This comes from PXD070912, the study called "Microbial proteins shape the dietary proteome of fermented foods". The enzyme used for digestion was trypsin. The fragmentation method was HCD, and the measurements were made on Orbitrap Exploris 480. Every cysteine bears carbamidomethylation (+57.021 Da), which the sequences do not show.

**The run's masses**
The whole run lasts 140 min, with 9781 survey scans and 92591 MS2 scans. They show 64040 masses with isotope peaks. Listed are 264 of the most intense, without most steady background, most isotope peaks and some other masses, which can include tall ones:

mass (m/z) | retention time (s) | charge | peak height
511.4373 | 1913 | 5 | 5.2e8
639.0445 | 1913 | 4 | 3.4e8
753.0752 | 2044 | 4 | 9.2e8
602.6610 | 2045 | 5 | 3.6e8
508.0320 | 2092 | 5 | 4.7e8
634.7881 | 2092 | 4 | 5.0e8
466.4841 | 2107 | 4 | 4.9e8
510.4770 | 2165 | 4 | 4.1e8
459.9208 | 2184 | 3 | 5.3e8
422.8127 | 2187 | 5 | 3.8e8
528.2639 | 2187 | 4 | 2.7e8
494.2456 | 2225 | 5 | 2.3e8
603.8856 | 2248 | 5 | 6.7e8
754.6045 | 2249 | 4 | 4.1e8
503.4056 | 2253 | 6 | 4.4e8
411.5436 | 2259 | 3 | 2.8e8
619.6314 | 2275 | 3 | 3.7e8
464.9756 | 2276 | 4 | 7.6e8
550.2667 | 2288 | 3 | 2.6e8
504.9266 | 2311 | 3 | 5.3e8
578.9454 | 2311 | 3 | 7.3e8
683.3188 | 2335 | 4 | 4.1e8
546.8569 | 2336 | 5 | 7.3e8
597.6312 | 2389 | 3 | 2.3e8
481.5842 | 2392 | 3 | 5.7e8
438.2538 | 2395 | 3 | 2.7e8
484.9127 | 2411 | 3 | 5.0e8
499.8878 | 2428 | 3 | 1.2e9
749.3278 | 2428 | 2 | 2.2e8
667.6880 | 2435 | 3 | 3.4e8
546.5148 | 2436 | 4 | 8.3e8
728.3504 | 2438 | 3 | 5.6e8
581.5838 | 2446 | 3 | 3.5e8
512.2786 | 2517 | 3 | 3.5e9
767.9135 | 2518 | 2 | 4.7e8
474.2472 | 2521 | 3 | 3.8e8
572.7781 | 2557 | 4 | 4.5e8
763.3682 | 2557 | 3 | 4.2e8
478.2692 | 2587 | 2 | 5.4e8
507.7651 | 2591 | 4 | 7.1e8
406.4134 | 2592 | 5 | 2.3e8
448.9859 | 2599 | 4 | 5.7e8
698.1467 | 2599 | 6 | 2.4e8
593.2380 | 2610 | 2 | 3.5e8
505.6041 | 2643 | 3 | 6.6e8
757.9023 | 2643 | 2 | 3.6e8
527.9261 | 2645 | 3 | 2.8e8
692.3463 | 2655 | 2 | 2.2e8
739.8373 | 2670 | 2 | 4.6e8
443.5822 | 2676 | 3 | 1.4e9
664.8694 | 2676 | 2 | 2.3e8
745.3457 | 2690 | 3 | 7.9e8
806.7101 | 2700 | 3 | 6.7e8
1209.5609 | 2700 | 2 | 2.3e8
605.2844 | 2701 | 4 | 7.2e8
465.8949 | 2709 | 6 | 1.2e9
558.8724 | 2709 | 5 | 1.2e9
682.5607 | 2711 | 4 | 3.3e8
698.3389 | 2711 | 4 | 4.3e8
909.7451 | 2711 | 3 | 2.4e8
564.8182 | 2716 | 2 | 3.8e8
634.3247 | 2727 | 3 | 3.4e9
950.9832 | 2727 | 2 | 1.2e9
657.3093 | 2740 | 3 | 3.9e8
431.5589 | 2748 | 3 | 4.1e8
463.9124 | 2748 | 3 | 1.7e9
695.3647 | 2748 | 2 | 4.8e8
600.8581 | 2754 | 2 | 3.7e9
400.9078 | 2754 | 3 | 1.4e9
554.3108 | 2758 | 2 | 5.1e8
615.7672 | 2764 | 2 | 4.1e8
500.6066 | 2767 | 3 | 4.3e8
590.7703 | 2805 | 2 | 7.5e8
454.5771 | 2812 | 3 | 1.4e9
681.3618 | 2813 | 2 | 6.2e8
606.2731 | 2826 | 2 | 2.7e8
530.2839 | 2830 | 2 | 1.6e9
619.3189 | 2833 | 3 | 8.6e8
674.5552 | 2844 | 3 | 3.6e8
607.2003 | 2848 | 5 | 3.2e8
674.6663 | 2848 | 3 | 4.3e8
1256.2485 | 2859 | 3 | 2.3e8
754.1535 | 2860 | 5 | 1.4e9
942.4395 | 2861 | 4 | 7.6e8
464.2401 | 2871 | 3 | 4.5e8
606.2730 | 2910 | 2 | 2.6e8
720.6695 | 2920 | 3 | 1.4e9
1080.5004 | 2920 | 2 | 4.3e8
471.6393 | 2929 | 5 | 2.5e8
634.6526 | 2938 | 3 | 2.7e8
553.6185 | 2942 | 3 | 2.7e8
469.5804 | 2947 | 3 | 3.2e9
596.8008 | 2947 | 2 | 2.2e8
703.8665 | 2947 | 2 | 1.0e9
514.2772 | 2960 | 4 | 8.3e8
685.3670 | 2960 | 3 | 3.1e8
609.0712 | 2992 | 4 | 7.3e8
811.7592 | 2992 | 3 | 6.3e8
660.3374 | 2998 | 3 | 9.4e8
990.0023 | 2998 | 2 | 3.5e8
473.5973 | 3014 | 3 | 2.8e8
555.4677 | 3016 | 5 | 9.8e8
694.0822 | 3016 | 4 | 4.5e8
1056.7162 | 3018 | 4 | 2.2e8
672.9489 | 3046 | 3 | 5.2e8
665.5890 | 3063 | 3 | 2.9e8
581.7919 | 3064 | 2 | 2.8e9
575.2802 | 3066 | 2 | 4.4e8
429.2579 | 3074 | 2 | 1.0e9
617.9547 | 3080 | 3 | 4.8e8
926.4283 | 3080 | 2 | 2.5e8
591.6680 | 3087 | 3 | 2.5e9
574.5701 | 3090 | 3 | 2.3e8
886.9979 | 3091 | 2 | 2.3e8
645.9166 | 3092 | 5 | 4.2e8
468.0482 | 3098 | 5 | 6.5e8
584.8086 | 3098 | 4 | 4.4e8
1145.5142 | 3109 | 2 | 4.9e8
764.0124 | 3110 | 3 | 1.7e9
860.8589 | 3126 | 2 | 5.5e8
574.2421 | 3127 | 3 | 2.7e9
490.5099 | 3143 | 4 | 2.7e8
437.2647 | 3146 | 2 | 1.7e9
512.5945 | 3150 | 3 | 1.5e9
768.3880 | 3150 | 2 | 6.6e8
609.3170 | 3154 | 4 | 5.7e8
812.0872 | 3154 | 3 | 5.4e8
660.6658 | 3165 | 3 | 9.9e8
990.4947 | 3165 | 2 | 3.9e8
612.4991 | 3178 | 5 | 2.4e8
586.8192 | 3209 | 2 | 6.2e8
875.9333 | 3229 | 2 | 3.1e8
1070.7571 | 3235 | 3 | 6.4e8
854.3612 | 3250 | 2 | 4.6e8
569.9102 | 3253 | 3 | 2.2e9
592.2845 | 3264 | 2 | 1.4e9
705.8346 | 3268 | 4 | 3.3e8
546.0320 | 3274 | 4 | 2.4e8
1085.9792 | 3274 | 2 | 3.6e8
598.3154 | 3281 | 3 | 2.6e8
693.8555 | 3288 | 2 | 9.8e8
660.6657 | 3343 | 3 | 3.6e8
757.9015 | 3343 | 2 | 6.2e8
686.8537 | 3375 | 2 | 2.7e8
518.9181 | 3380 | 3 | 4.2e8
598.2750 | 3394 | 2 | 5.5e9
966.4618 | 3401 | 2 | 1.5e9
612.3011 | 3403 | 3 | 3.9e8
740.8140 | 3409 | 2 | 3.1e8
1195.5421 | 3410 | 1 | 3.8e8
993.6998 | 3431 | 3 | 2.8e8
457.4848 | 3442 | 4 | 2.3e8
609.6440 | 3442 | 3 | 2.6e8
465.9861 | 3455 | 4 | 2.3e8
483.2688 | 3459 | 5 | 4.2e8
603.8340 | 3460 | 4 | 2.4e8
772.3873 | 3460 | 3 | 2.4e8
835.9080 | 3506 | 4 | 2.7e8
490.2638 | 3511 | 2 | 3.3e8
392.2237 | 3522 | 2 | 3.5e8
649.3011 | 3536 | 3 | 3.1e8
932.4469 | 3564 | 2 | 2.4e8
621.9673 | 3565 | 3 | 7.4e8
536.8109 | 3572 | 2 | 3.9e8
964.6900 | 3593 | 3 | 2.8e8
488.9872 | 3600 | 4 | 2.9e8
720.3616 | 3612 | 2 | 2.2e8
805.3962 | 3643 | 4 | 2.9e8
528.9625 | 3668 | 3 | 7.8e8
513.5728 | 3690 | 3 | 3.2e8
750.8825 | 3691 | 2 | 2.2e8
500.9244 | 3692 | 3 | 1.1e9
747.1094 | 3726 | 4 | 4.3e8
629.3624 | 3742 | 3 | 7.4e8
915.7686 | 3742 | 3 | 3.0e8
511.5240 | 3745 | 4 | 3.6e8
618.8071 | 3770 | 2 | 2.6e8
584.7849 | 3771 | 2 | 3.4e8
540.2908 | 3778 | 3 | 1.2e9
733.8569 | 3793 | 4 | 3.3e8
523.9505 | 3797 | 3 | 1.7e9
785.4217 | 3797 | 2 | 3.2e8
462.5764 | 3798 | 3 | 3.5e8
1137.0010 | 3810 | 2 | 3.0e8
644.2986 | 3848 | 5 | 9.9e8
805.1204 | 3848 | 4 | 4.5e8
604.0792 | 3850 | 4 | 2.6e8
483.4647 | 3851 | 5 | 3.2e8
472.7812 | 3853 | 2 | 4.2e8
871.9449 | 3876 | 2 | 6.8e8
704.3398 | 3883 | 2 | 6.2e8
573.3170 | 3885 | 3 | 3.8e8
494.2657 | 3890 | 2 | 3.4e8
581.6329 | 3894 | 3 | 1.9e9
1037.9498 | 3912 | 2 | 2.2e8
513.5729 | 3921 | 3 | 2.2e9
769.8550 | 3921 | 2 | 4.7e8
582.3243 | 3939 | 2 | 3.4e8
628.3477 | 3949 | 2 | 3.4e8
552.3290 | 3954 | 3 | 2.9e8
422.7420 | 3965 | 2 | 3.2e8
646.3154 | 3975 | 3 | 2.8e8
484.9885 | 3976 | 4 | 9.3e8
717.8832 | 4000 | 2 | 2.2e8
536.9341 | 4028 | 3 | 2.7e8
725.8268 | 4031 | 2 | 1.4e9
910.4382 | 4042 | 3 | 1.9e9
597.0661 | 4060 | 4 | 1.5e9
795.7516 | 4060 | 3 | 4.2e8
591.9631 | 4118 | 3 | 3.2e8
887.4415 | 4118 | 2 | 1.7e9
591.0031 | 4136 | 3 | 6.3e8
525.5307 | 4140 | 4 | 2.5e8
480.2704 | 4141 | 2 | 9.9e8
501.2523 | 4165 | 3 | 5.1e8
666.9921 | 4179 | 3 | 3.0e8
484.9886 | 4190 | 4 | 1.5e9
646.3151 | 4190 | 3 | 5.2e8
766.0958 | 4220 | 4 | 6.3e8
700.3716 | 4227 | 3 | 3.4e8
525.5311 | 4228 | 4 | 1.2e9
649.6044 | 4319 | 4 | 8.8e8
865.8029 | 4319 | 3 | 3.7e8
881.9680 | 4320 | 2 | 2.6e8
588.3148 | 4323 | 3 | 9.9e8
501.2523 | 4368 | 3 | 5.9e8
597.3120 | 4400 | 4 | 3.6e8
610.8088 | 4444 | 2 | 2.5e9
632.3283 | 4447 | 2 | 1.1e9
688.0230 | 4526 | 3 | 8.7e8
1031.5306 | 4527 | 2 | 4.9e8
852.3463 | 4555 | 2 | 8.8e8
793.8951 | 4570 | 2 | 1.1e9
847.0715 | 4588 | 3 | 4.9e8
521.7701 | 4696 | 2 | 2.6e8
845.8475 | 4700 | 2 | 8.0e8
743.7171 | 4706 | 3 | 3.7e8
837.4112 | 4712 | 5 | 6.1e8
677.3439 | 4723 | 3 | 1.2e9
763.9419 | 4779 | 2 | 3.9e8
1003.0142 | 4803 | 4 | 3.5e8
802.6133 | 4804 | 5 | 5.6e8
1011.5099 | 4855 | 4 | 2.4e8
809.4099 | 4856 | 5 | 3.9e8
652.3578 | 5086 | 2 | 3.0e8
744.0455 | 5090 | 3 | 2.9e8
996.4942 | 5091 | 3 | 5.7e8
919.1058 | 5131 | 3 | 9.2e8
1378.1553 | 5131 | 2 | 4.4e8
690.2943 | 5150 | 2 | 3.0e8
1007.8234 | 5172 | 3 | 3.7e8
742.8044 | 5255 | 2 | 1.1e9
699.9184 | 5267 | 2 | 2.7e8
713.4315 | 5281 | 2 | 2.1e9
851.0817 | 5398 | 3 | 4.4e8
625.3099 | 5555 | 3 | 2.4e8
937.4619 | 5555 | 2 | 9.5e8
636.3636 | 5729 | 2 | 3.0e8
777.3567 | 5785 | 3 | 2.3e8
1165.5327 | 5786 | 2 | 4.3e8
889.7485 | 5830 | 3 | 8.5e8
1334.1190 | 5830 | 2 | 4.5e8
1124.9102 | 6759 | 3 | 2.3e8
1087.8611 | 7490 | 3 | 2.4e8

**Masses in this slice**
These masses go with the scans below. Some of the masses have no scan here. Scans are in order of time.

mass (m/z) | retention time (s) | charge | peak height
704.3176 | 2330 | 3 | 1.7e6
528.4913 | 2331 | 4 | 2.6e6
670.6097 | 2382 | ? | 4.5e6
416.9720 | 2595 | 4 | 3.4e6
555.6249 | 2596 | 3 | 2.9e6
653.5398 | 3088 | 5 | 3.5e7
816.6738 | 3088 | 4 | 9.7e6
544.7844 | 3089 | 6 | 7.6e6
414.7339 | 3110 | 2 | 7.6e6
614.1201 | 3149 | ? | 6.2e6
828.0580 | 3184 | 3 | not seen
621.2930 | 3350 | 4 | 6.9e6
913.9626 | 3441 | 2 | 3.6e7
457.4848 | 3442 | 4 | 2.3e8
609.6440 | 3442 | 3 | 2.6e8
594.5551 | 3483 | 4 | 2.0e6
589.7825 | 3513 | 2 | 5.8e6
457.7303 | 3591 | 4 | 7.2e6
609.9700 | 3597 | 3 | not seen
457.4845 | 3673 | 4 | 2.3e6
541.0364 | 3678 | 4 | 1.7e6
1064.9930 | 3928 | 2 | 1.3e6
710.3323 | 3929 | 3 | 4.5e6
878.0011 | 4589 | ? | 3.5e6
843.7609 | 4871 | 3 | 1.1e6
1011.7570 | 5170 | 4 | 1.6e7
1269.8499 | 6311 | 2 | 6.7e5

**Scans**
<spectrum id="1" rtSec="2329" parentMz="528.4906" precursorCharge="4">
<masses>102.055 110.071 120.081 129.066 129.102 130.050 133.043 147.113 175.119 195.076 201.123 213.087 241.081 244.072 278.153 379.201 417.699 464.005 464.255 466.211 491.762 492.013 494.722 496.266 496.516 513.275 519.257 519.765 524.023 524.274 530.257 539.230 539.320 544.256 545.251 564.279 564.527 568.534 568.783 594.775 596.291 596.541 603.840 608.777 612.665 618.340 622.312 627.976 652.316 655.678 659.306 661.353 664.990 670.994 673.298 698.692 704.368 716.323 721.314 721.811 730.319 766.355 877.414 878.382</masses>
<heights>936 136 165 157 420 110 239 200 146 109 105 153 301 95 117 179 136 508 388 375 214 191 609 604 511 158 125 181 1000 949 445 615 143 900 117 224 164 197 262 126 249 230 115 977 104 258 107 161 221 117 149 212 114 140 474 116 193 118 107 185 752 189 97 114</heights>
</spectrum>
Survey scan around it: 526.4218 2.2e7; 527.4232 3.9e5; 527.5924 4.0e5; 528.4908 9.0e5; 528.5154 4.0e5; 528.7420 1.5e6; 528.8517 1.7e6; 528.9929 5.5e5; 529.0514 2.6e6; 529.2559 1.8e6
Peaks accounted for: 102.055: E immonium; 129.102: y1-H2O; 133.043: C(cam) immonium; 147.113: y1; 278.153: y2; 379.201: y3; 466.211: b8^2; 494.722: b9^2; 539.230: y4; 544.256: b10^2; 608.777: b11^2; 652.316: y5; 673.298: b12^2; 721.314: b13-H2O^2; 721.811: b13-NH3^2; 730.319: b13^2; 766.355: y6
Top candidate: GRGCQTRN(+0.98)GVEENICTMK
Certainty: 0.90
Runners-up: GRGCQ(+0.98)TRNGVEENICTMK - 0.05
The peaks do not settle the modification site.

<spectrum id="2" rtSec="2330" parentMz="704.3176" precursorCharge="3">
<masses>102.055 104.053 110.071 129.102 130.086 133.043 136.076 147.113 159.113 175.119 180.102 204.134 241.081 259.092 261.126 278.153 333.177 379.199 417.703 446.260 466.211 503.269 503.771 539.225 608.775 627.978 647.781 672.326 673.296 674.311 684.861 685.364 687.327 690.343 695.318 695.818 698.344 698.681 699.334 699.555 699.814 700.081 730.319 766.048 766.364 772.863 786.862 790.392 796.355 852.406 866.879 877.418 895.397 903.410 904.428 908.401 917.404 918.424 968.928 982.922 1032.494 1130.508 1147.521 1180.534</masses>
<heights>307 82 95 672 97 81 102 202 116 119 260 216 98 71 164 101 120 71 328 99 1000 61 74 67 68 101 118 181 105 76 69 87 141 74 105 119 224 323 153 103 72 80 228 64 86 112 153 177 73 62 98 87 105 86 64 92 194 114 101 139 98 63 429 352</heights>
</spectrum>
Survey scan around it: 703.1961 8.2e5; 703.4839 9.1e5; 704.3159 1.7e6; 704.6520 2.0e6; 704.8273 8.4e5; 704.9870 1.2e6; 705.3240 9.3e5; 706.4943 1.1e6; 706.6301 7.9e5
The same neutral mass as scan 1, at another charge and at about the same time. Recurring here: that scan's b11^2, b12^2, b13^2, y1, y2, y3, y4 and y6.
Peaks accounted for: 102.055: E immonium; 104.053: M immonium; 129.102: y1-H2O; 130.086: y1-NH3; 133.043: C(cam) immonium; 147.113: y1; 261.126: y2-NH3; 278.153: y2; 379.199: y3; 466.211: b8^2; 539.225: y4; 608.775: b11^2; 673.296: b12^2; 730.319: b13^2; 766.364: y6; 786.862: b14^2; 866.879: b15^2; 895.397: y7; 908.401: b16-H2O^2; 917.404: b16^2; 982.922: b17^2; 1180.534: y10
Top candidate: GRGCQTRN(+0.98)GVEENICTMK
Certainty: 0.90

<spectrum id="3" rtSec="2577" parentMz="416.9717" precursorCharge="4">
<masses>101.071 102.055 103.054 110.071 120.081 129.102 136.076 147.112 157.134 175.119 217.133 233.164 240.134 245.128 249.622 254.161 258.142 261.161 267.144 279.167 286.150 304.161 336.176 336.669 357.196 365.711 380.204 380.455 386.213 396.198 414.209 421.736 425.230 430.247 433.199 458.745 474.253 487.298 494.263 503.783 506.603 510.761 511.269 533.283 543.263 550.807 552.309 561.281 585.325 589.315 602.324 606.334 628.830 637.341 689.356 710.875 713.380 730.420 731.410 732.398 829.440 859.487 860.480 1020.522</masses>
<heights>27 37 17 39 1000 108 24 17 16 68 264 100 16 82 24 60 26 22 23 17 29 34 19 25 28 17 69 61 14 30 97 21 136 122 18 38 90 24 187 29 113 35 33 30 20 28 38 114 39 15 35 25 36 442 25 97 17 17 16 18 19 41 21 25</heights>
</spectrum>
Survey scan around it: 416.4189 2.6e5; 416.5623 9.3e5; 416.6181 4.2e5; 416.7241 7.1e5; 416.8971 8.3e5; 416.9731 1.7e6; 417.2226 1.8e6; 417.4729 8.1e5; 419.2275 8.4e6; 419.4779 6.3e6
Peaks accounted for: 101.071: Q immonium; 102.055: E immonium; 110.071: H immonium; 120.081: F immonium; 175.119: y1; 217.133: a2; 245.128: b2; 254.161: int. PR; 286.150: y2-H2O; 304.161: y2; 336.176: y5-H2O^2; 336.669: y5-NH3^2; 380.204: y12^4; 380.455: y12^4 iso1; 425.230: y10^3; 433.199: y3; 474.253: y11^3; 506.603: y12^3; 510.761: y8^2; 585.325: int. PRPPH; 628.830: y10-NH3^2; 637.341: y10^2; 689.356: y5; 710.875: y11^2; 713.380: int. PRPPHQ; 1020.522: y8
Top candidate: FPFPRPPHQKEER
Certainty: 0.99

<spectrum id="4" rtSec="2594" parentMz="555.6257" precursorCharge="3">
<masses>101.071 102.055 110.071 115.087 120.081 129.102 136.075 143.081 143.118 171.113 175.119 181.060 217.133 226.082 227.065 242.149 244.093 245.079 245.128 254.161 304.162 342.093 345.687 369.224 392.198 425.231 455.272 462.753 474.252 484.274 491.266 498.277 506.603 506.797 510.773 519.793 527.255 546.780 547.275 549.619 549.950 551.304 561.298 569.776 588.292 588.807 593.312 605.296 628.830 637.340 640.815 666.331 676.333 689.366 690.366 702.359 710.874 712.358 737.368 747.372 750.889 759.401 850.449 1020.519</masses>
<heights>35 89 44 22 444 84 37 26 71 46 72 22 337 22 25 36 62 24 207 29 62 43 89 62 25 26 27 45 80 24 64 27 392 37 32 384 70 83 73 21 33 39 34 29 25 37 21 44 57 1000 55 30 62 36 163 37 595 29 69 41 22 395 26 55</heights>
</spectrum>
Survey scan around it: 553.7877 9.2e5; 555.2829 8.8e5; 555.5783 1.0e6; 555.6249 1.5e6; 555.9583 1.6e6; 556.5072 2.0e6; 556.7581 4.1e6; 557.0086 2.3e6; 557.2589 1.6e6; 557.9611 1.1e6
Same neutral mass as scan 3, in a different charge state and at about the same time. Recurring here: that scan's y1, y2, y8, y10^2, y10^3, y11^2, y11^3 and y12^3.
Peaks accounted for: 101.071: Q immonium; 102.055: E immonium; 110.071: H immonium; 120.081: F immonium; 175.119: y1; 217.133: a2; 245.128: b2; 254.161: int. PR; 304.162: y2; 392.198: b3; 425.231: y10^3; 474.252: y11^3; 506.603: y12^3; 549.619: p-H2O^3; 549.950: p-NH3^3; 561.298: y4; 588.807: y9^2; 628.830: y10-NH3^2; 637.340: y10^2; 702.359: y11-NH3^2; 710.874: y11^2; 737.368: b12-NH3^2; 750.889: y12-NH3^2; 759.401: y12^2; 1020.519: y8
Top candidate: FPFPRPPHQKEER
Certainty: 0.99

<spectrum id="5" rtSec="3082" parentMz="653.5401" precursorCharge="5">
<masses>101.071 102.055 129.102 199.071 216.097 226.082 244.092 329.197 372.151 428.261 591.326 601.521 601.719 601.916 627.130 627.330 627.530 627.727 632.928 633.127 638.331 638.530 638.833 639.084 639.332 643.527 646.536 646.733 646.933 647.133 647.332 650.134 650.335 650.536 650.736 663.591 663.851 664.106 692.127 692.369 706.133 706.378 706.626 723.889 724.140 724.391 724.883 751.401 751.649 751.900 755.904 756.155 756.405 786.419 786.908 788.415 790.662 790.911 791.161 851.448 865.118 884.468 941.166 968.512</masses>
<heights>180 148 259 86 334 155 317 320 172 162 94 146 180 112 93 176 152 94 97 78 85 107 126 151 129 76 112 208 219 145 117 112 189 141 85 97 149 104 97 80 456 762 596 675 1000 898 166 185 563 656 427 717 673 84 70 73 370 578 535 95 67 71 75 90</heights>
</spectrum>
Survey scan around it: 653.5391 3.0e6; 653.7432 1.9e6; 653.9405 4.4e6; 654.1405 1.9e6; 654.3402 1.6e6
Peaks accounted for: 101.071: Q immonium; 102.055: E immonium; 216.097: a2; 226.082: b2-H2O; 244.092: b2; 329.197: y3; 372.151: b3; 428.261: y4; 591.326: y17^3; 650.134: p-NH3^5; 650.335: p-NH3^5 iso1; 650.536: p-NH3^5 iso2; 650.736: p-NH3^5 iso3; 786.419: y15^2; 851.448: y24^3; 884.468: y25^3; 941.166: y27^3
Top candidate: NEQAGLVGHRDVTDVTGDRGVTVTETKVPGR
Certainty: 0.90

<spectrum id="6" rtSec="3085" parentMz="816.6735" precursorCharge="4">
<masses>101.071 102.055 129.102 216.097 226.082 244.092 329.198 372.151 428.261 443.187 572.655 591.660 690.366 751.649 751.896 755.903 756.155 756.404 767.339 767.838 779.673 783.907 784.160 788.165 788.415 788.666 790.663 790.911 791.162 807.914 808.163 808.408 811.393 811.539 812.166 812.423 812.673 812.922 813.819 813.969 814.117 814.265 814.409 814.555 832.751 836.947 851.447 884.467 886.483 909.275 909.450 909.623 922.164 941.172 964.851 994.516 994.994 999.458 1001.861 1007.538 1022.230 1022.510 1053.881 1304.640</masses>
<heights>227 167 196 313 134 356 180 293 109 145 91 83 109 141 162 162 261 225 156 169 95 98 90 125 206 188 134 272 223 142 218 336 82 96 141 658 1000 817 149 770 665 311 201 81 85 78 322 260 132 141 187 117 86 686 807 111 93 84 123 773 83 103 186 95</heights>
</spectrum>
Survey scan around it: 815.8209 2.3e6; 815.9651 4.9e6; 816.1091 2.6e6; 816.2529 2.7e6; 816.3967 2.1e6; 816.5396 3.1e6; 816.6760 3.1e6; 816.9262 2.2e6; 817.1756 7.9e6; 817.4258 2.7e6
The same neutral mass as scan 5, in a different charge state and at about the same time. Shared peaks include scan 5's b2, b3, y3, y4, y24^3, y25^3 and y27^3.
Peaks accounted for: 101.071: Q immonium; 102.055: E immonium; 216.097: a2; 226.082: b2-H2O; 244.092: b2; 329.198: y3; 372.151: b3; 428.261: y4; 443.187: b4; 755.903: y29^4; 756.155: y29^4 iso1; 756.404: y29^4 iso2; 788.165: y30^4; 788.415: y30^4 iso1; 788.666: y30^4 iso2; 812.166: p-H2O^4; 812.423: p-NH3^4; 812.673: p-NH3^4 iso1; 812.922: p-NH3^4 iso2; 836.947: y16^2; 851.447: y24^3; 884.467: y25^3; 886.483: y17^2; 922.164: y26^3; 941.172: y27^3; 964.851: y28^3; 994.516: y19^2; 1007.538: y29^3
Top candidate: NEQAGLVGHRDVTDVTGDRGVTVTETKVPGR
Certainty: 0.90

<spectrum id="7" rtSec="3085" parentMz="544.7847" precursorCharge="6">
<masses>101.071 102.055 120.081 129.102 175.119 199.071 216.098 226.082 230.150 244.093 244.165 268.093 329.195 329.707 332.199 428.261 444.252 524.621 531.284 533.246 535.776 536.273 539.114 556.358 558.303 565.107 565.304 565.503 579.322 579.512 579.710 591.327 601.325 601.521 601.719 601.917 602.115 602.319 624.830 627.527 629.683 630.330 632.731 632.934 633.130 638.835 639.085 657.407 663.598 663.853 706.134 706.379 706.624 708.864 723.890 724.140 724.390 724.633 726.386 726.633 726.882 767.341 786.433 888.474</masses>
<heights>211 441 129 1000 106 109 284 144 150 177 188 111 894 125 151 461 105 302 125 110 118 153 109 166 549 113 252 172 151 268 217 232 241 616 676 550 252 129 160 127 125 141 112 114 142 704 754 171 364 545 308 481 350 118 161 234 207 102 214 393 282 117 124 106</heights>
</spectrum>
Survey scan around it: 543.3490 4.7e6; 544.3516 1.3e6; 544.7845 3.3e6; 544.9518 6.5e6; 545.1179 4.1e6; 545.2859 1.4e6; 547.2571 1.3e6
Same neutral mass as scan 6, at another charge and at about the same time. Recurring here: scan 6's b2, y3 and y4.
Peaks accounted for: 101.071: Q immonium; 102.055: E immonium; 175.119: y1; 216.098: a2; 226.082: b2-H2O; 244.093: b2; 329.195: y3; 428.261: y4; 444.252: y8^2; 524.621: y15^3; 556.358: y5; 558.303: y16^3; 591.327: y17^3; 638.835: b12^2; 657.407: y6
Top candidate: NEQAGLVGHRDVTDVTGDRGVTVTETKVPGR
Certainty: 0.90

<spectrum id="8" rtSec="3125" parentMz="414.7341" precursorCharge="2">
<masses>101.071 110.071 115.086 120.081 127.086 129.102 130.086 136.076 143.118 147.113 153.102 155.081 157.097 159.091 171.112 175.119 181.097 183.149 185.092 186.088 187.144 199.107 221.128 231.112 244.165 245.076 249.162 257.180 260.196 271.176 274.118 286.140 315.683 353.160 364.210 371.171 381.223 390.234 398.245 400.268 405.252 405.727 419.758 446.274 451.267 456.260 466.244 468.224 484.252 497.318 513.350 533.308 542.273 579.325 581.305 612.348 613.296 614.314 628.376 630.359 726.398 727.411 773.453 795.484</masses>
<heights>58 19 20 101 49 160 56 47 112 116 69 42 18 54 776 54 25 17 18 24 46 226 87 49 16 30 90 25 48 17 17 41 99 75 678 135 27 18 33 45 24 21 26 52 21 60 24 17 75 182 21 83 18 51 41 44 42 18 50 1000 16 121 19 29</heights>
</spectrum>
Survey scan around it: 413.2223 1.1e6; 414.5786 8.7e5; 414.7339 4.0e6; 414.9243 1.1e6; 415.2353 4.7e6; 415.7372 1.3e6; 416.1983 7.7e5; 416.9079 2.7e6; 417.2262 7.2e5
Peaks accounted for: 129.102: y1-H2O; 130.086: y1-NH3; 147.113: y1; 157.097: int. PS-CO; 159.091: W immonium; 171.112: a2; 181.097: b2-H2O; 185.092: int. PS; 199.107: b2; 260.196: y2; 274.118: int. SW; 315.683: y5^2; 353.160: int. PSW-H2O; 364.210: y6^2; 371.171: int. PSW; 405.727: p-H2O^2; 446.274: y3; 468.224: int. PPSW; 484.252: int. PSWL; 533.308: y4; 581.305: int. PPSWL; 612.348: y5-H2O; 630.359: y5; 727.411: y6
Top candidate: TPPSWLK
Certainty: 0.95

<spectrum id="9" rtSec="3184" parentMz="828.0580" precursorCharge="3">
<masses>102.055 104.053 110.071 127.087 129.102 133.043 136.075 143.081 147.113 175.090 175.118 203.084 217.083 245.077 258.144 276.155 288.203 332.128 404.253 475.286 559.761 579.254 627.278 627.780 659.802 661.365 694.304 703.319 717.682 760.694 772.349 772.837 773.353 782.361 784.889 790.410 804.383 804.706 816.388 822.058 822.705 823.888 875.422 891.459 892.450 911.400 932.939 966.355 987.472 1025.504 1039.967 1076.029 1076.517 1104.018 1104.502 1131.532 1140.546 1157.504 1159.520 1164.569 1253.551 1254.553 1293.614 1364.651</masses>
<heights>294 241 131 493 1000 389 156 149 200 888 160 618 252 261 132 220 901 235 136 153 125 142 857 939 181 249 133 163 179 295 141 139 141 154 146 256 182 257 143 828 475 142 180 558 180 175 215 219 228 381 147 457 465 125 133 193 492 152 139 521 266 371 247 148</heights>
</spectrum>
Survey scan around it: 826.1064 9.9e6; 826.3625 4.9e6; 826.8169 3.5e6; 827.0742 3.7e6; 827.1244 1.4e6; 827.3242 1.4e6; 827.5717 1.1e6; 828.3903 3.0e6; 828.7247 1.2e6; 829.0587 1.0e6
Peaks accounted for: 102.055: E immonium; 104.053: M immonium; 129.102: y1-H2O; 143.081: int. AA; 147.113: y1; 175.090: a2; 203.084: b2; 217.083: int. ES; 258.144: y2-H2O; 276.155: y2; 332.128: b3; 404.253: y3; 475.286: y4; 559.761: b11^2; 659.802: b13^2; 661.365: y5; 694.304: b14-H2O^2; 703.319: b14^2; 717.682: y19^3; 760.694: y20^3; 790.410: y6; 804.383: y21^3; 822.058: p-H2O^3; 875.422: y15^2; 891.459: y7; 911.400: b17^2; 932.939: y16^2; 1025.504: y18^2; 1039.967: b19^2; 1076.029: y19^2; 1104.018: b20^2; 1131.532: y20-H2O^2; 1140.546: y20^2; 1159.520: b21-H2O^2; 1164.569: y9; 1293.614: y10; 1364.651: y11
Top candidate: AMETGKDGKEAAESWTEWAKEK
Certainty: 0.99

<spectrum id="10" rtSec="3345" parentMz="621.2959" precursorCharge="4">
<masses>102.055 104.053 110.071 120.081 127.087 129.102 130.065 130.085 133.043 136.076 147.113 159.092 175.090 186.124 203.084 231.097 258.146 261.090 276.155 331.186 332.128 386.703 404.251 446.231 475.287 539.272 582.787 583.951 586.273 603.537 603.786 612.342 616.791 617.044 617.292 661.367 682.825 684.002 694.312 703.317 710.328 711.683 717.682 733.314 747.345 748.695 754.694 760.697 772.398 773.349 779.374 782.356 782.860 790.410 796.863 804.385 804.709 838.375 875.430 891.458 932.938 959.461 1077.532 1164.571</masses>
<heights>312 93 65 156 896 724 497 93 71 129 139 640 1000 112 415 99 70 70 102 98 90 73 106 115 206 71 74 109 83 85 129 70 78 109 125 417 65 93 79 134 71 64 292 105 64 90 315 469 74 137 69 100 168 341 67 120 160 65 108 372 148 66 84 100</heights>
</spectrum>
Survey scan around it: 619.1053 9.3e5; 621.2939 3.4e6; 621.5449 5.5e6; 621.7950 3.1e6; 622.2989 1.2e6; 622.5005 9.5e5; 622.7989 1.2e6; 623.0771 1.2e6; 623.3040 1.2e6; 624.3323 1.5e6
Same neutral mass as scan 9, at another charge, but 3 min later. Shared peaks include scan 9's y6, y7, y9, y15^2, y16^2, y19^3, y20^3 and y21^3.
Peaks accounted for: 102.055: E immonium; 104.053: M immonium; 129.102: y1-H2O; 130.085: y1-NH3; 147.113: y1; 159.092: W immonium; 175.090: a2; 186.124: int. GK; 203.084: b2; 231.097: int. ET; 258.146: y2-H2O; 261.090: int. ME; 276.155: y2; 331.186: y5^2; 332.128: b3; 386.703: y6-H2O^2; 404.251: y3; 446.231: y7^2; 475.287: y4; 539.272: y8^2; 582.787: y9^2; 583.951: y15^3; 586.273: b12-H2O^2; 603.537: y21^4; 603.786: y21^4 iso1; 616.791: p-H2O^4; 617.044: p-NH3^4; 617.292: p-NH3^4 iso1; 661.367: y5; 682.825: y11^2; 684.002: y18^3; 694.312: b14-H2O^2; 703.317: b14^2; 717.682: y19^3; 733.314: b7; 760.697: y20^3; 772.398: y6-H2O; 782.860: y13^2; 790.410: y6; 804.385: y21^3; 838.375: b16-NH3^2; 875.430: y15^2; 891.458: y7; 932.938: y16^2; 1077.532: y8; 1164.571: y9
Top candidate: AMETGKDGKEAAESWTEWAKEK
Certainty: 0.99

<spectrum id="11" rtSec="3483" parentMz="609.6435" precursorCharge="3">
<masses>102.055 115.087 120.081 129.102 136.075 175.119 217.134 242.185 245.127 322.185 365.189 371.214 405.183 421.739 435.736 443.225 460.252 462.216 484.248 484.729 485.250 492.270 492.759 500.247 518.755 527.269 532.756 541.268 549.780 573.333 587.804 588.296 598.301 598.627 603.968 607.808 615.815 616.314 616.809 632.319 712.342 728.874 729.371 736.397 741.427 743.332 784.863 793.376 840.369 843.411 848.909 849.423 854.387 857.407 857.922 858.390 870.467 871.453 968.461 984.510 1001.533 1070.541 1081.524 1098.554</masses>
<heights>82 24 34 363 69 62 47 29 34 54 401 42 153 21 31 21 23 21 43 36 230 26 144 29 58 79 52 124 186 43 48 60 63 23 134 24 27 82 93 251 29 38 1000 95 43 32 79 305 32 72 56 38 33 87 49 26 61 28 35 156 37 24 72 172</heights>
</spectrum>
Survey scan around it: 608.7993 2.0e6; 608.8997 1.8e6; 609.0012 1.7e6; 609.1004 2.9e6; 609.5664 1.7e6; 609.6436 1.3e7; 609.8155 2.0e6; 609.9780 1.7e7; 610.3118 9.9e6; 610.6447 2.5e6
Peaks accounted for: 102.055: E immonium; 120.081: F immonium; 136.075: Y immonium; 175.119: y1; 217.134: int. PF-CO; 242.185: b2; 245.127: int. PF; 322.185: y2; 365.189: y5^2; 371.214: b6^2; 435.736: b7^2; 484.248: b8-NH3^2; 485.250: y3; 492.759: b8^2; 500.247: int. VRED; 541.268: b9-NH3^2; 549.780: b9^2; 598.301: b10^2; 603.968: p-NH3^3; 632.319: y4; 712.342: y5-NH3; 729.371: y5; 741.427: b6; 784.863: y12-NH3^2; 793.376: y12^2; 843.411: y6; 848.909: y13-NH3^2; 870.467: b7; 984.510: b8; 1081.524: b9-NH3; 1098.554: b9
Top candidate: LKVREDENNPFYFR
Certainty: 0.99

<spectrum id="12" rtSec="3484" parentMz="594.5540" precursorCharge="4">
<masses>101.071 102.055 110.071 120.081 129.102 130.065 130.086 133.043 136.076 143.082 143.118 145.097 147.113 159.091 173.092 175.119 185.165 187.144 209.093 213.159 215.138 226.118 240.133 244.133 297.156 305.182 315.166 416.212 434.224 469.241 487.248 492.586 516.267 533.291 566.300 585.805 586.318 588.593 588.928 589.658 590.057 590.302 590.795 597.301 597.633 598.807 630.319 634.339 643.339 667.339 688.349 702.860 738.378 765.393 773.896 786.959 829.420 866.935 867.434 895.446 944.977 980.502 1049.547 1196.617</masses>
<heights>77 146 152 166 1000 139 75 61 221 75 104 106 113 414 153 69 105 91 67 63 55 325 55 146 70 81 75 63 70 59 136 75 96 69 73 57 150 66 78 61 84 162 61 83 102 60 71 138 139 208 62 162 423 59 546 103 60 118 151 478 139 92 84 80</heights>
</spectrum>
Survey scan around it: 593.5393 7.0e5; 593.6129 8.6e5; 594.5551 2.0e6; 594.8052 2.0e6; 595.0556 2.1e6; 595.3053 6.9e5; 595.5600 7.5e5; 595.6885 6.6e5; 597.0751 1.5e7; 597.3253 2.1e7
Peaks accounted for: 102.055: E immonium; 110.071: H immonium; 120.081: F immonium; 129.102: y1-H2O; 130.086: y1-NH3; 143.082: int. AA; 145.097: int. AT-CO; 147.113: y1; 159.091: W immonium; 173.092: int. AT; 226.118: b2-H2O; 244.133: b2; 297.156: b3-H2O; 305.182: y3; 315.166: b3; 416.212: b4; 434.224: y4; 469.241: b5-H2O; 487.248: b5; 492.586: y14^3; 516.267: y15^3; 533.291: y5; 586.318: b6; 590.057: p-H2O^4; 590.302: b12^2; 597.301: y17^3; 597.633: y17^3 iso1; 598.807: y11^2; 630.319: y18^3; 634.339: y6; 643.339: b7; 667.339: y12^2; 702.860: y13^2; 738.378: y14^2; 773.896: y15^2; 829.420: b8; 866.935: y16^2; 867.434: y16^2 iso1; 895.446: y17^2; 944.977: y18^2; 980.502: y19^2; 1049.547: y10; 1196.617: y11
Top candidate: DKATAVGWAAAHFSAEKTVEGTK
Certainty: 0.99

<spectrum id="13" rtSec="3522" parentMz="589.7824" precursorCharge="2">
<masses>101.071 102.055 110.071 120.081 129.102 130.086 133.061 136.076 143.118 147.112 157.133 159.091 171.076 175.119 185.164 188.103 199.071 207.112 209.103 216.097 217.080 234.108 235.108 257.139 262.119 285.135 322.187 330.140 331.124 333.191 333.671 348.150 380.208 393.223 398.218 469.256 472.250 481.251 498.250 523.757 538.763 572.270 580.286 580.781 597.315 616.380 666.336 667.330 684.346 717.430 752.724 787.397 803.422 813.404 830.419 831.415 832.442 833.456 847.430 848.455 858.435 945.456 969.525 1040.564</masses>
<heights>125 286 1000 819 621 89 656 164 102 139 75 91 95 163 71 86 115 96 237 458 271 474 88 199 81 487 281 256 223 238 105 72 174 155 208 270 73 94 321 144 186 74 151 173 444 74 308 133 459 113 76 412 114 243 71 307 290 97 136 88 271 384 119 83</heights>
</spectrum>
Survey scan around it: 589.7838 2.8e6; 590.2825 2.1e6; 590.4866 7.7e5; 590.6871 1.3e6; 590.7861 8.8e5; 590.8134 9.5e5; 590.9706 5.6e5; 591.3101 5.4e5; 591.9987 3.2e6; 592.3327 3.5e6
Peaks accounted for: 101.071: Q immonium; 110.071: H immonium; 120.081: F immonium; 133.061: y1; 207.112: int. SF-CO; 216.097: y2-H2O; 217.080: y2-NH3; 234.108: y2; 235.108: int. SF; 257.139: a2; 262.119: int. FN; 285.135: b2; 330.140: y3-H2O; 331.124: y3-NH3; 333.671: b6-H2O^2; 348.150: y3; 380.208: b3-H2O; 398.218: b3; 469.256: b4; 523.757: b9^2; 580.286: b5-NH3; 580.781: p-H2O^2; 597.315: b5; 666.336: b6-H2O; 684.346: b6; 803.422: a7; 813.404: b7-H2O; 831.415: b7; 945.456: b8
Top candidate: HFLAQSFNTN
Certainty: 0.99

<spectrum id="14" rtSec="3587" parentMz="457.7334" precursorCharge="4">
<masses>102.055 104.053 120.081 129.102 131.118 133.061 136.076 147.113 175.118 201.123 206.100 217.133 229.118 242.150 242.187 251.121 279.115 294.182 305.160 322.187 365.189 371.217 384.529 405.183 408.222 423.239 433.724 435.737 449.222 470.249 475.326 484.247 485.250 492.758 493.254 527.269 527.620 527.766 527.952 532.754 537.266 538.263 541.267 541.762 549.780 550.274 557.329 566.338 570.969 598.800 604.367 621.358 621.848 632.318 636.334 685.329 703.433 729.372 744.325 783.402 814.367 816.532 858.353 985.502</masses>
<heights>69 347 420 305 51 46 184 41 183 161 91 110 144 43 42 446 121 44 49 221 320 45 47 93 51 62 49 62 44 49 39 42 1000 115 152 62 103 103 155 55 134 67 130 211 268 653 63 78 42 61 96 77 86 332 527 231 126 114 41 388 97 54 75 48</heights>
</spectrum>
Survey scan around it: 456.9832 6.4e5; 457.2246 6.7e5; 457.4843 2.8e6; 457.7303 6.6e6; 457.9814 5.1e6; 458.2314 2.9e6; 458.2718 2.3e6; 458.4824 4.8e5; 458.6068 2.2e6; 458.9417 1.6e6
Relative to scan 11, this peptide measures about 1.00 Da heavier. Recurring here: scan 11's b6^2, b7^2, y1, y2, y3, y4, y5 and y5^2. Moved by the same mass, divided by the ion's charge: scan 11's b8 to 985.502, b8^2 to 493.254, b9^2 to 550.274, b10^2 to 598.800.
Peaks accounted for: 102.055: E immonium; 120.081: F immonium; 136.076: Y immonium; 175.118: y1; 242.187: b2; 305.160: y2-NH3; 322.187: y2; 365.189: y5^2; 371.217: b6^2; 435.737: b7^2; 484.247: b8-H2O^2; 485.250: y3; 493.254: b8^2; 541.267: b9-H2O^2; 541.762: b9-NH3^2; 550.274: b9^2; 598.800: b10^2; 632.318: y4; 729.372: y5; 744.325: y11^2; 985.502: b8
Top candidate: LKVREDEN(+0.98)NPFYFR
Certainty: 0.70
Runners-up: LKVREDENN(+0.98)PFYFR - 0.25; LKVREDENNPFYFR picked at isotope +1 - 0.05

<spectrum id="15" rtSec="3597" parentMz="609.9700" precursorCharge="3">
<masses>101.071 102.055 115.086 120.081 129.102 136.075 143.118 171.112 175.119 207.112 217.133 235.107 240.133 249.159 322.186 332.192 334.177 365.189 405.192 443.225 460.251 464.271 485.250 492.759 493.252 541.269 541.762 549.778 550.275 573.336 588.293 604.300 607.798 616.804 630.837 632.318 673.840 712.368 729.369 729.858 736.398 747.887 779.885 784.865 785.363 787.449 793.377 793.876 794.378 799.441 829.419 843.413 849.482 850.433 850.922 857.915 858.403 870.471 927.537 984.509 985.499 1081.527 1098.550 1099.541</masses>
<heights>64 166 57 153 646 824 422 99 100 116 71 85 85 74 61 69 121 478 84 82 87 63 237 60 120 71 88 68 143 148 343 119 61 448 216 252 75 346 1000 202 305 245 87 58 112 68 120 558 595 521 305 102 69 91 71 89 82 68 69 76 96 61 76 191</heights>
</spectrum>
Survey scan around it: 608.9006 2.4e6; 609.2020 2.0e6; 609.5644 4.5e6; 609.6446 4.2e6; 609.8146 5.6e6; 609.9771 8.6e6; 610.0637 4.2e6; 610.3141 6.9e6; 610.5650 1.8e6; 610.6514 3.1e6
Relative to scan 11, the neutral mass is about 0.98 Da heavier. Recurring here: scan 11's b7, y1, y2, y3, y4, y5, y5^2 and y6. Moved by the same mass, divided by the ion's charge: that scan's b8 to 985.499, b8^2 to 493.252, b9 to 1099.541, b9^2 to 550.275, y12^2 to 793.876.
Peaks accounted for: 102.055: E immonium; 120.081: F immonium; 136.075: Y immonium; 175.119: y1; 322.186: y2; 365.189: y5^2; 485.250: y3; 493.252: b8^2; 541.269: b9-H2O^2; 541.762: b9-NH3^2; 550.275: b9^2; 604.300: p-NH3^3; 632.318: y4; 729.369: y5; 784.865: y12-H2O^2; 785.363: y12-NH3^2; 793.876: y12^2; 794.378: y12^2 iso1; 843.413: y6; 857.915: y13^2; 870.471: b7; 985.499: b8; 1081.527: b9-H2O; 1099.541: b9
Top candidate: LKVREDEN(+0.98)NPFYFR
Certainty: 0.80
Runners-up: LKVREDENN(+0.98)PFYFR - 0.20
The peaks do not settle the modification site.

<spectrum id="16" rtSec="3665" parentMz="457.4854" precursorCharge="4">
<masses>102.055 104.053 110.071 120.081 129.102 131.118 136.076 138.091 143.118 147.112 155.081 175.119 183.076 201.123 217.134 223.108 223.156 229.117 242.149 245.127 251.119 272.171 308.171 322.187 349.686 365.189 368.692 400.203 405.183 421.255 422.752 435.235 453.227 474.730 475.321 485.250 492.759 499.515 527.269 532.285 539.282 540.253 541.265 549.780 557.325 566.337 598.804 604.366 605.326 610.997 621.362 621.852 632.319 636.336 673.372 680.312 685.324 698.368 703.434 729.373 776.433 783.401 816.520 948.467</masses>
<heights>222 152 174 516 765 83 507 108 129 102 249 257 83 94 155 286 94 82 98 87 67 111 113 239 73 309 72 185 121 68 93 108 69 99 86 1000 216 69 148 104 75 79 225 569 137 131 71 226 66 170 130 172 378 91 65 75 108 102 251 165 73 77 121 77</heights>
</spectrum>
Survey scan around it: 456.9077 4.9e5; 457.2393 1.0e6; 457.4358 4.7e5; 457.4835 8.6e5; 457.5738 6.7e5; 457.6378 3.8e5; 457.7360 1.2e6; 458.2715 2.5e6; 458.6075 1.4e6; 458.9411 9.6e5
The same neutral mass as scan 11, in a different charge state, but 3 min later. The peaks in common include that scan's b8^2, b9^2, y1, y2, y3, y4, y5 and y5^2.
Peaks accounted for: 102.055: E immonium; 120.081: F immonium; 136.076: Y immonium; 175.119: y1; 322.187: y2; 365.189: y5^2; 453.227: p-NH3^4; 485.250: y3; 492.759: b8^2; 541.265: b9-NH3^2; 549.780: b9^2; 632.319: y4; 729.373: y5
Top candidate: LKVREDENNPFYFR
Certainty: 0.90
Looks chimeric with: LQESVIVEISKK [z=3] - 147.112: y1; 242.149: b2; 475.321: y4; 604.366: y5; 703.434: y6; 816.520: y7

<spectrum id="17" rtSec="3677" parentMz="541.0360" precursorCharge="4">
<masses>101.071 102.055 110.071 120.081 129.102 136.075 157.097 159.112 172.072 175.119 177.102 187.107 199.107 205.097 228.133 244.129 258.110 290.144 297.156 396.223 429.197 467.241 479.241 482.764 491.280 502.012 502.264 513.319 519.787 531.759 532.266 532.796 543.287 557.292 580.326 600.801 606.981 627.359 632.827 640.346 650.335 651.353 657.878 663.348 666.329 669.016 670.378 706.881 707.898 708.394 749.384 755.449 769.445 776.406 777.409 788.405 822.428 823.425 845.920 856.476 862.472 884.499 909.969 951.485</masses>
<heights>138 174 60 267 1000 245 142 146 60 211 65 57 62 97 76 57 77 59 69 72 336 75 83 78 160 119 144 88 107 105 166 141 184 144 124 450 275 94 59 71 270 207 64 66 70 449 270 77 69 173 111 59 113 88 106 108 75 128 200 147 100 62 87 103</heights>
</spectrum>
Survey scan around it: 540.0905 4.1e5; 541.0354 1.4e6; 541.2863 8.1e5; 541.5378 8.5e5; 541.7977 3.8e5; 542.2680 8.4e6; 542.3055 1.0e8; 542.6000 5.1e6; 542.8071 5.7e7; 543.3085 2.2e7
Peaks accounted for: 102.055: E immonium; 129.102: a2; 136.075: Y immonium; 157.097: b2; 159.112: int. VS-CO; 175.119: y1; 187.107: int. VS; 244.129: b3; 290.144: y2; 479.241: y8^2; 502.012: y17^4; 502.264: y17^4 iso1; 543.287: y9^2; 600.801: y10^2; 606.981: y15^3; 650.335: y11^2; 669.016: y17^3; 706.881: y12^2; 749.384: b7; 788.405: y13^2; 845.920: y14^2; 862.472: b8; 909.969: y15^2
Top candidate: GVSVKDYLVDKLRPGDEDR
Certainty: 0.99

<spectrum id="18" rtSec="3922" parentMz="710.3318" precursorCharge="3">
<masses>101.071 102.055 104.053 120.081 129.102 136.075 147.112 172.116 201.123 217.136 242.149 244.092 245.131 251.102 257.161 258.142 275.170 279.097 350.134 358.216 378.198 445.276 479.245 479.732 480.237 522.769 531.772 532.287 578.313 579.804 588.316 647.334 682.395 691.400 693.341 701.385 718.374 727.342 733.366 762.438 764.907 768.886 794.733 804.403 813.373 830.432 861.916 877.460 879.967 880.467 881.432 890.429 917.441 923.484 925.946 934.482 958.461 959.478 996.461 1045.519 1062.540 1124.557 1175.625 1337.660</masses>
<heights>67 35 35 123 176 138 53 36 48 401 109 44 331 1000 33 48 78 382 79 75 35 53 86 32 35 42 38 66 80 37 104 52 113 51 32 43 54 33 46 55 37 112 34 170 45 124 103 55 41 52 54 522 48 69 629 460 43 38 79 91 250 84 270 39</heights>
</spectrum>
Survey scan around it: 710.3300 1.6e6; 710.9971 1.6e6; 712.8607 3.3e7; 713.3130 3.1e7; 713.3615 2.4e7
Peaks accounted for: 101.071: Q immonium; 129.102: y1-H2O; 136.075: Y immonium; 147.112: y1; 244.092: int. AGD; 251.102: a2; 257.161: y2-H2O; 258.142: y2-NH3; 275.170: y2; 279.097: b2; 350.134: b3; 445.276: y4; 647.334: y6; 718.374: y7; 733.366: y13^2; 768.886: y14^2; 804.403: y15^2; 861.916: y16^2; 881.432: y8; 890.429: y17^2; 917.441: y18-NH3^2; 925.946: y18^2; 996.461: y9; 1124.557: y10; 1337.660: y12
Top candidate: DYAGDAAQNVKDYASDAVQK
Certainty: 0.99

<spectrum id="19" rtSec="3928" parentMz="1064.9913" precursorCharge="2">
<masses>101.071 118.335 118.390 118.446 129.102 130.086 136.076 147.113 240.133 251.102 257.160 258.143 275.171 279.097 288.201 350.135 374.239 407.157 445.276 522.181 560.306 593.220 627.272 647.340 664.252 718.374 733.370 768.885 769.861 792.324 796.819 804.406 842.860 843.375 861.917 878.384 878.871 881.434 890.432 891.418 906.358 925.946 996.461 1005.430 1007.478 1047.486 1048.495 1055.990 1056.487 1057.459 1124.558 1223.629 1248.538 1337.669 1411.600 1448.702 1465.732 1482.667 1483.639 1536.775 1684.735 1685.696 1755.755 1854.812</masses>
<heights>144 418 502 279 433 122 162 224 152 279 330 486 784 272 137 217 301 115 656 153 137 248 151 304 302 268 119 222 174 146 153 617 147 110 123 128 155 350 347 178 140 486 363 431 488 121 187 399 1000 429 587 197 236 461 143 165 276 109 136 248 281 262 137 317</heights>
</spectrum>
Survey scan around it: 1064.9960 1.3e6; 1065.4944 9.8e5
The same neutral mass as scan 18, in a different charge state and at about the same time. The peaks in common include that scan's y10, y12, y13^2, y14^2, y15^2, y16^2, y17^2 and y18^2.
Peaks accounted for: 101.071: Q immonium; 129.102: y1-H2O; 130.086: y1-NH3; 136.076: Y immonium; 147.113: y1; 251.102: a2; 257.160: y2-H2O; 258.143: y2-NH3; 275.171: y2; 279.097: b2; 350.135: b3; 374.239: y3; 407.157: b4; 445.276: y4; 522.181: b5; 560.306: y5; 593.220: b6; 647.340: y6; 664.252: b7; 718.374: y7; 733.370: y13^2; 768.885: y14^2; 792.324: b8; 804.406: y15^2; 842.860: b16^2; 861.917: y16^2; 878.384: b17^2; 881.434: y8; 890.432: y17^2; 906.358: b9; 925.946: y18^2; 996.461: y9; 1005.430: b10; 1007.478: y19^2; 1055.990: p-H2O^2; 1056.487: p-NH3^2; 1124.558: y10; 1223.629: y11; 1248.538: b12; 1337.669: y12; 1411.600: b13; 1448.702: y13-NH3; 1465.732: y13; 1482.667: b14; 1536.775: y14; 1684.735: b16; 1755.755: b17; 1854.812: b18
Top candidate: DYAGDAAQNVKDYASDAVQK
Certainty: 0.99

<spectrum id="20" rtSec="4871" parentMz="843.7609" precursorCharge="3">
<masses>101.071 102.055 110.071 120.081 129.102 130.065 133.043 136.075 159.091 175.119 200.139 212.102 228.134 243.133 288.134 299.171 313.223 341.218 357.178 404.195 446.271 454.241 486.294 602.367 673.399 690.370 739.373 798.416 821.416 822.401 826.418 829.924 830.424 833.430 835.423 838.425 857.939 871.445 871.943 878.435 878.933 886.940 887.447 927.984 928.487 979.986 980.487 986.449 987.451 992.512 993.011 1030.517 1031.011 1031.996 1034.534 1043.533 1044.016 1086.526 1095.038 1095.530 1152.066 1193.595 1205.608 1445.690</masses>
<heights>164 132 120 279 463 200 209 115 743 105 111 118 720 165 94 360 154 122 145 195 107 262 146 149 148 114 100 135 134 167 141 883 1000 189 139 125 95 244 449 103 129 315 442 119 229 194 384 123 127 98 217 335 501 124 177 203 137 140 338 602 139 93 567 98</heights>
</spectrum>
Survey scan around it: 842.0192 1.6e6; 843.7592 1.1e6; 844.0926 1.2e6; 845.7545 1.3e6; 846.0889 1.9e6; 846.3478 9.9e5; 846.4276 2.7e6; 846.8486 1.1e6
Peaks accounted for: 101.071: Q immonium; 102.055: E immonium; 120.081: F immonium; 133.043: C(cam) immonium; 159.091: W immonium; 175.119: y1; 200.139: a3; 228.134: b3; 299.171: int. AGVA; 313.223: a4; 341.218: b4; 446.271: y4; 454.241: int. PNNK; 602.367: y6; 673.399: y7; 739.373: b7-H2O; 821.416: y15-NH3^2; 829.924: y15^2; 830.424: y15^2 iso1; 833.430: y8; 878.435: y16-NH3^2; 878.933: y16-NH3^2 iso1; 886.940: y16^2; 887.447: y16^2 iso1; 979.986: y17^2; 980.487: y17^2 iso1; 1030.517: y18^2; 1031.011: y18^2 iso1; 1086.526: y19-NH3^2; 1095.038: y19^2; 1095.530: y19^2 iso1; 1205.608: y11
Top candidate: GGLIETWNPNNKPFQCAGVALSR
Certainty: 0.98

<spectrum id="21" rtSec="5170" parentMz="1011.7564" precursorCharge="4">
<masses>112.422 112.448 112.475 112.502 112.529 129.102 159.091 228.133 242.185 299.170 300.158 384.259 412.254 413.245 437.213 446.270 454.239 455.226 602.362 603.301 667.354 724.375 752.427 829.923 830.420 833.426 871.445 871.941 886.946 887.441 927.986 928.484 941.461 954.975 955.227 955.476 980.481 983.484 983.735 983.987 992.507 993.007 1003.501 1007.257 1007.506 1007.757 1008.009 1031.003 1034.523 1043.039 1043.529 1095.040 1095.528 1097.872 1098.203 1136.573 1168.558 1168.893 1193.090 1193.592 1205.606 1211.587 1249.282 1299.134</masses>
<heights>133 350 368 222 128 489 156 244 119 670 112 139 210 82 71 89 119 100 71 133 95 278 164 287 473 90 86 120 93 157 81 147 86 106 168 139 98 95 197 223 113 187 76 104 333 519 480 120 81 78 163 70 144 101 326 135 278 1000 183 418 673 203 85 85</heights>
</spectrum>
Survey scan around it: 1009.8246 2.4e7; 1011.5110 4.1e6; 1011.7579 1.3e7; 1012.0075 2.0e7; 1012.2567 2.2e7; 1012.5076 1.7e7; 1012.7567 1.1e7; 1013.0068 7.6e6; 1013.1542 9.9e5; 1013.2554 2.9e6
Peaks accounted for: -
Top candidate: none found

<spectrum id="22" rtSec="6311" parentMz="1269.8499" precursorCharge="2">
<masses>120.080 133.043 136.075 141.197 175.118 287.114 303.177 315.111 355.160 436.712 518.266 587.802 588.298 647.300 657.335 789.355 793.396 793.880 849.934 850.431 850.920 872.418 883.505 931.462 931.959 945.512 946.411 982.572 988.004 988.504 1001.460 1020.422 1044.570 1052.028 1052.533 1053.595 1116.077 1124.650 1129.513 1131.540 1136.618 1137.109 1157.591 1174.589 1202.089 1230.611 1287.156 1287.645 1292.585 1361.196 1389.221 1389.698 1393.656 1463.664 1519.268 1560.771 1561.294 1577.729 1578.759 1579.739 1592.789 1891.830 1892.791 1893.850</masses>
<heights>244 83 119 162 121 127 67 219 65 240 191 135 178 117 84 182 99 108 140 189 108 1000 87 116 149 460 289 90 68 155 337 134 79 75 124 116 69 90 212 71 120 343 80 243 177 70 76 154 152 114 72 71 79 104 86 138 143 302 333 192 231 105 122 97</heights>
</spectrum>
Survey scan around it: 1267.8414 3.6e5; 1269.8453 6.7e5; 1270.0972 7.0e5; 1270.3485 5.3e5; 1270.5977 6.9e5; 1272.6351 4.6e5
Peaks accounted for: -
Top candidate: unknown

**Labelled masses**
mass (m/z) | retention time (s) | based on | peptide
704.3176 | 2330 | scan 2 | GRGCQTRN(+0.98)GVEENICTMK
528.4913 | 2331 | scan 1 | GRGCQTRN(+0.98)GVEENICTMK (site uncertain)
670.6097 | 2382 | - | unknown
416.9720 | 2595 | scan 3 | FPFPRPPHQKEER
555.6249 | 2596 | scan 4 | FPFPRPPHQKEER
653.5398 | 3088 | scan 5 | NEQAGLVGHRDVTDVTGDRGVTVTETKVPGR
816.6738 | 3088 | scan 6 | NEQAGLVGHRDVTDVTGDRGVTVTETKVPGR
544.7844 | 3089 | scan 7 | NEQAGLVGHRDVTDVTGDRGVTVTETKVPGR
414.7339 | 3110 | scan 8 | TPPSWLK
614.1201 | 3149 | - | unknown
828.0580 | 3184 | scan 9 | AMETGKDGKEAAESWTEWAKEK
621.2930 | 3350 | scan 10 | AMETGKDGKEAAESWTEWAKEK
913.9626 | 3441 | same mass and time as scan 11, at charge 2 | LKVREDENNPFYFR
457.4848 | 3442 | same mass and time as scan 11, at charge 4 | LKVREDENNPFYFR
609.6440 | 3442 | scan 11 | LKVREDENNPFYFR
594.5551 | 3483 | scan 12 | DKATAVGWAAAHFSAEKTVEGTK
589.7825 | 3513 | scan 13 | HFLAQSFNTN
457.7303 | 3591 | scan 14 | LKVREDEN(+0.98)NPFYFR (modification uncertain)
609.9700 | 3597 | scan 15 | LKVREDEN(+0.98)NPFYFR (site uncertain)
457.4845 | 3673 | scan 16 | LKVREDENNPFYFR
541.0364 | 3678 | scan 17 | GVSVKDYLVDKLRPGDEDR
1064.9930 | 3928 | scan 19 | DYAGDAAQNVKDYASDAVQK
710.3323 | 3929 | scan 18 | DYAGDAAQNVKDYASDAVQK
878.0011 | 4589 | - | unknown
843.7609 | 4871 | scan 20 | GGLIETWNPNNKPFQCAGVALSR
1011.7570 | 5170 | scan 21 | unknown
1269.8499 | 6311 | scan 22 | unknown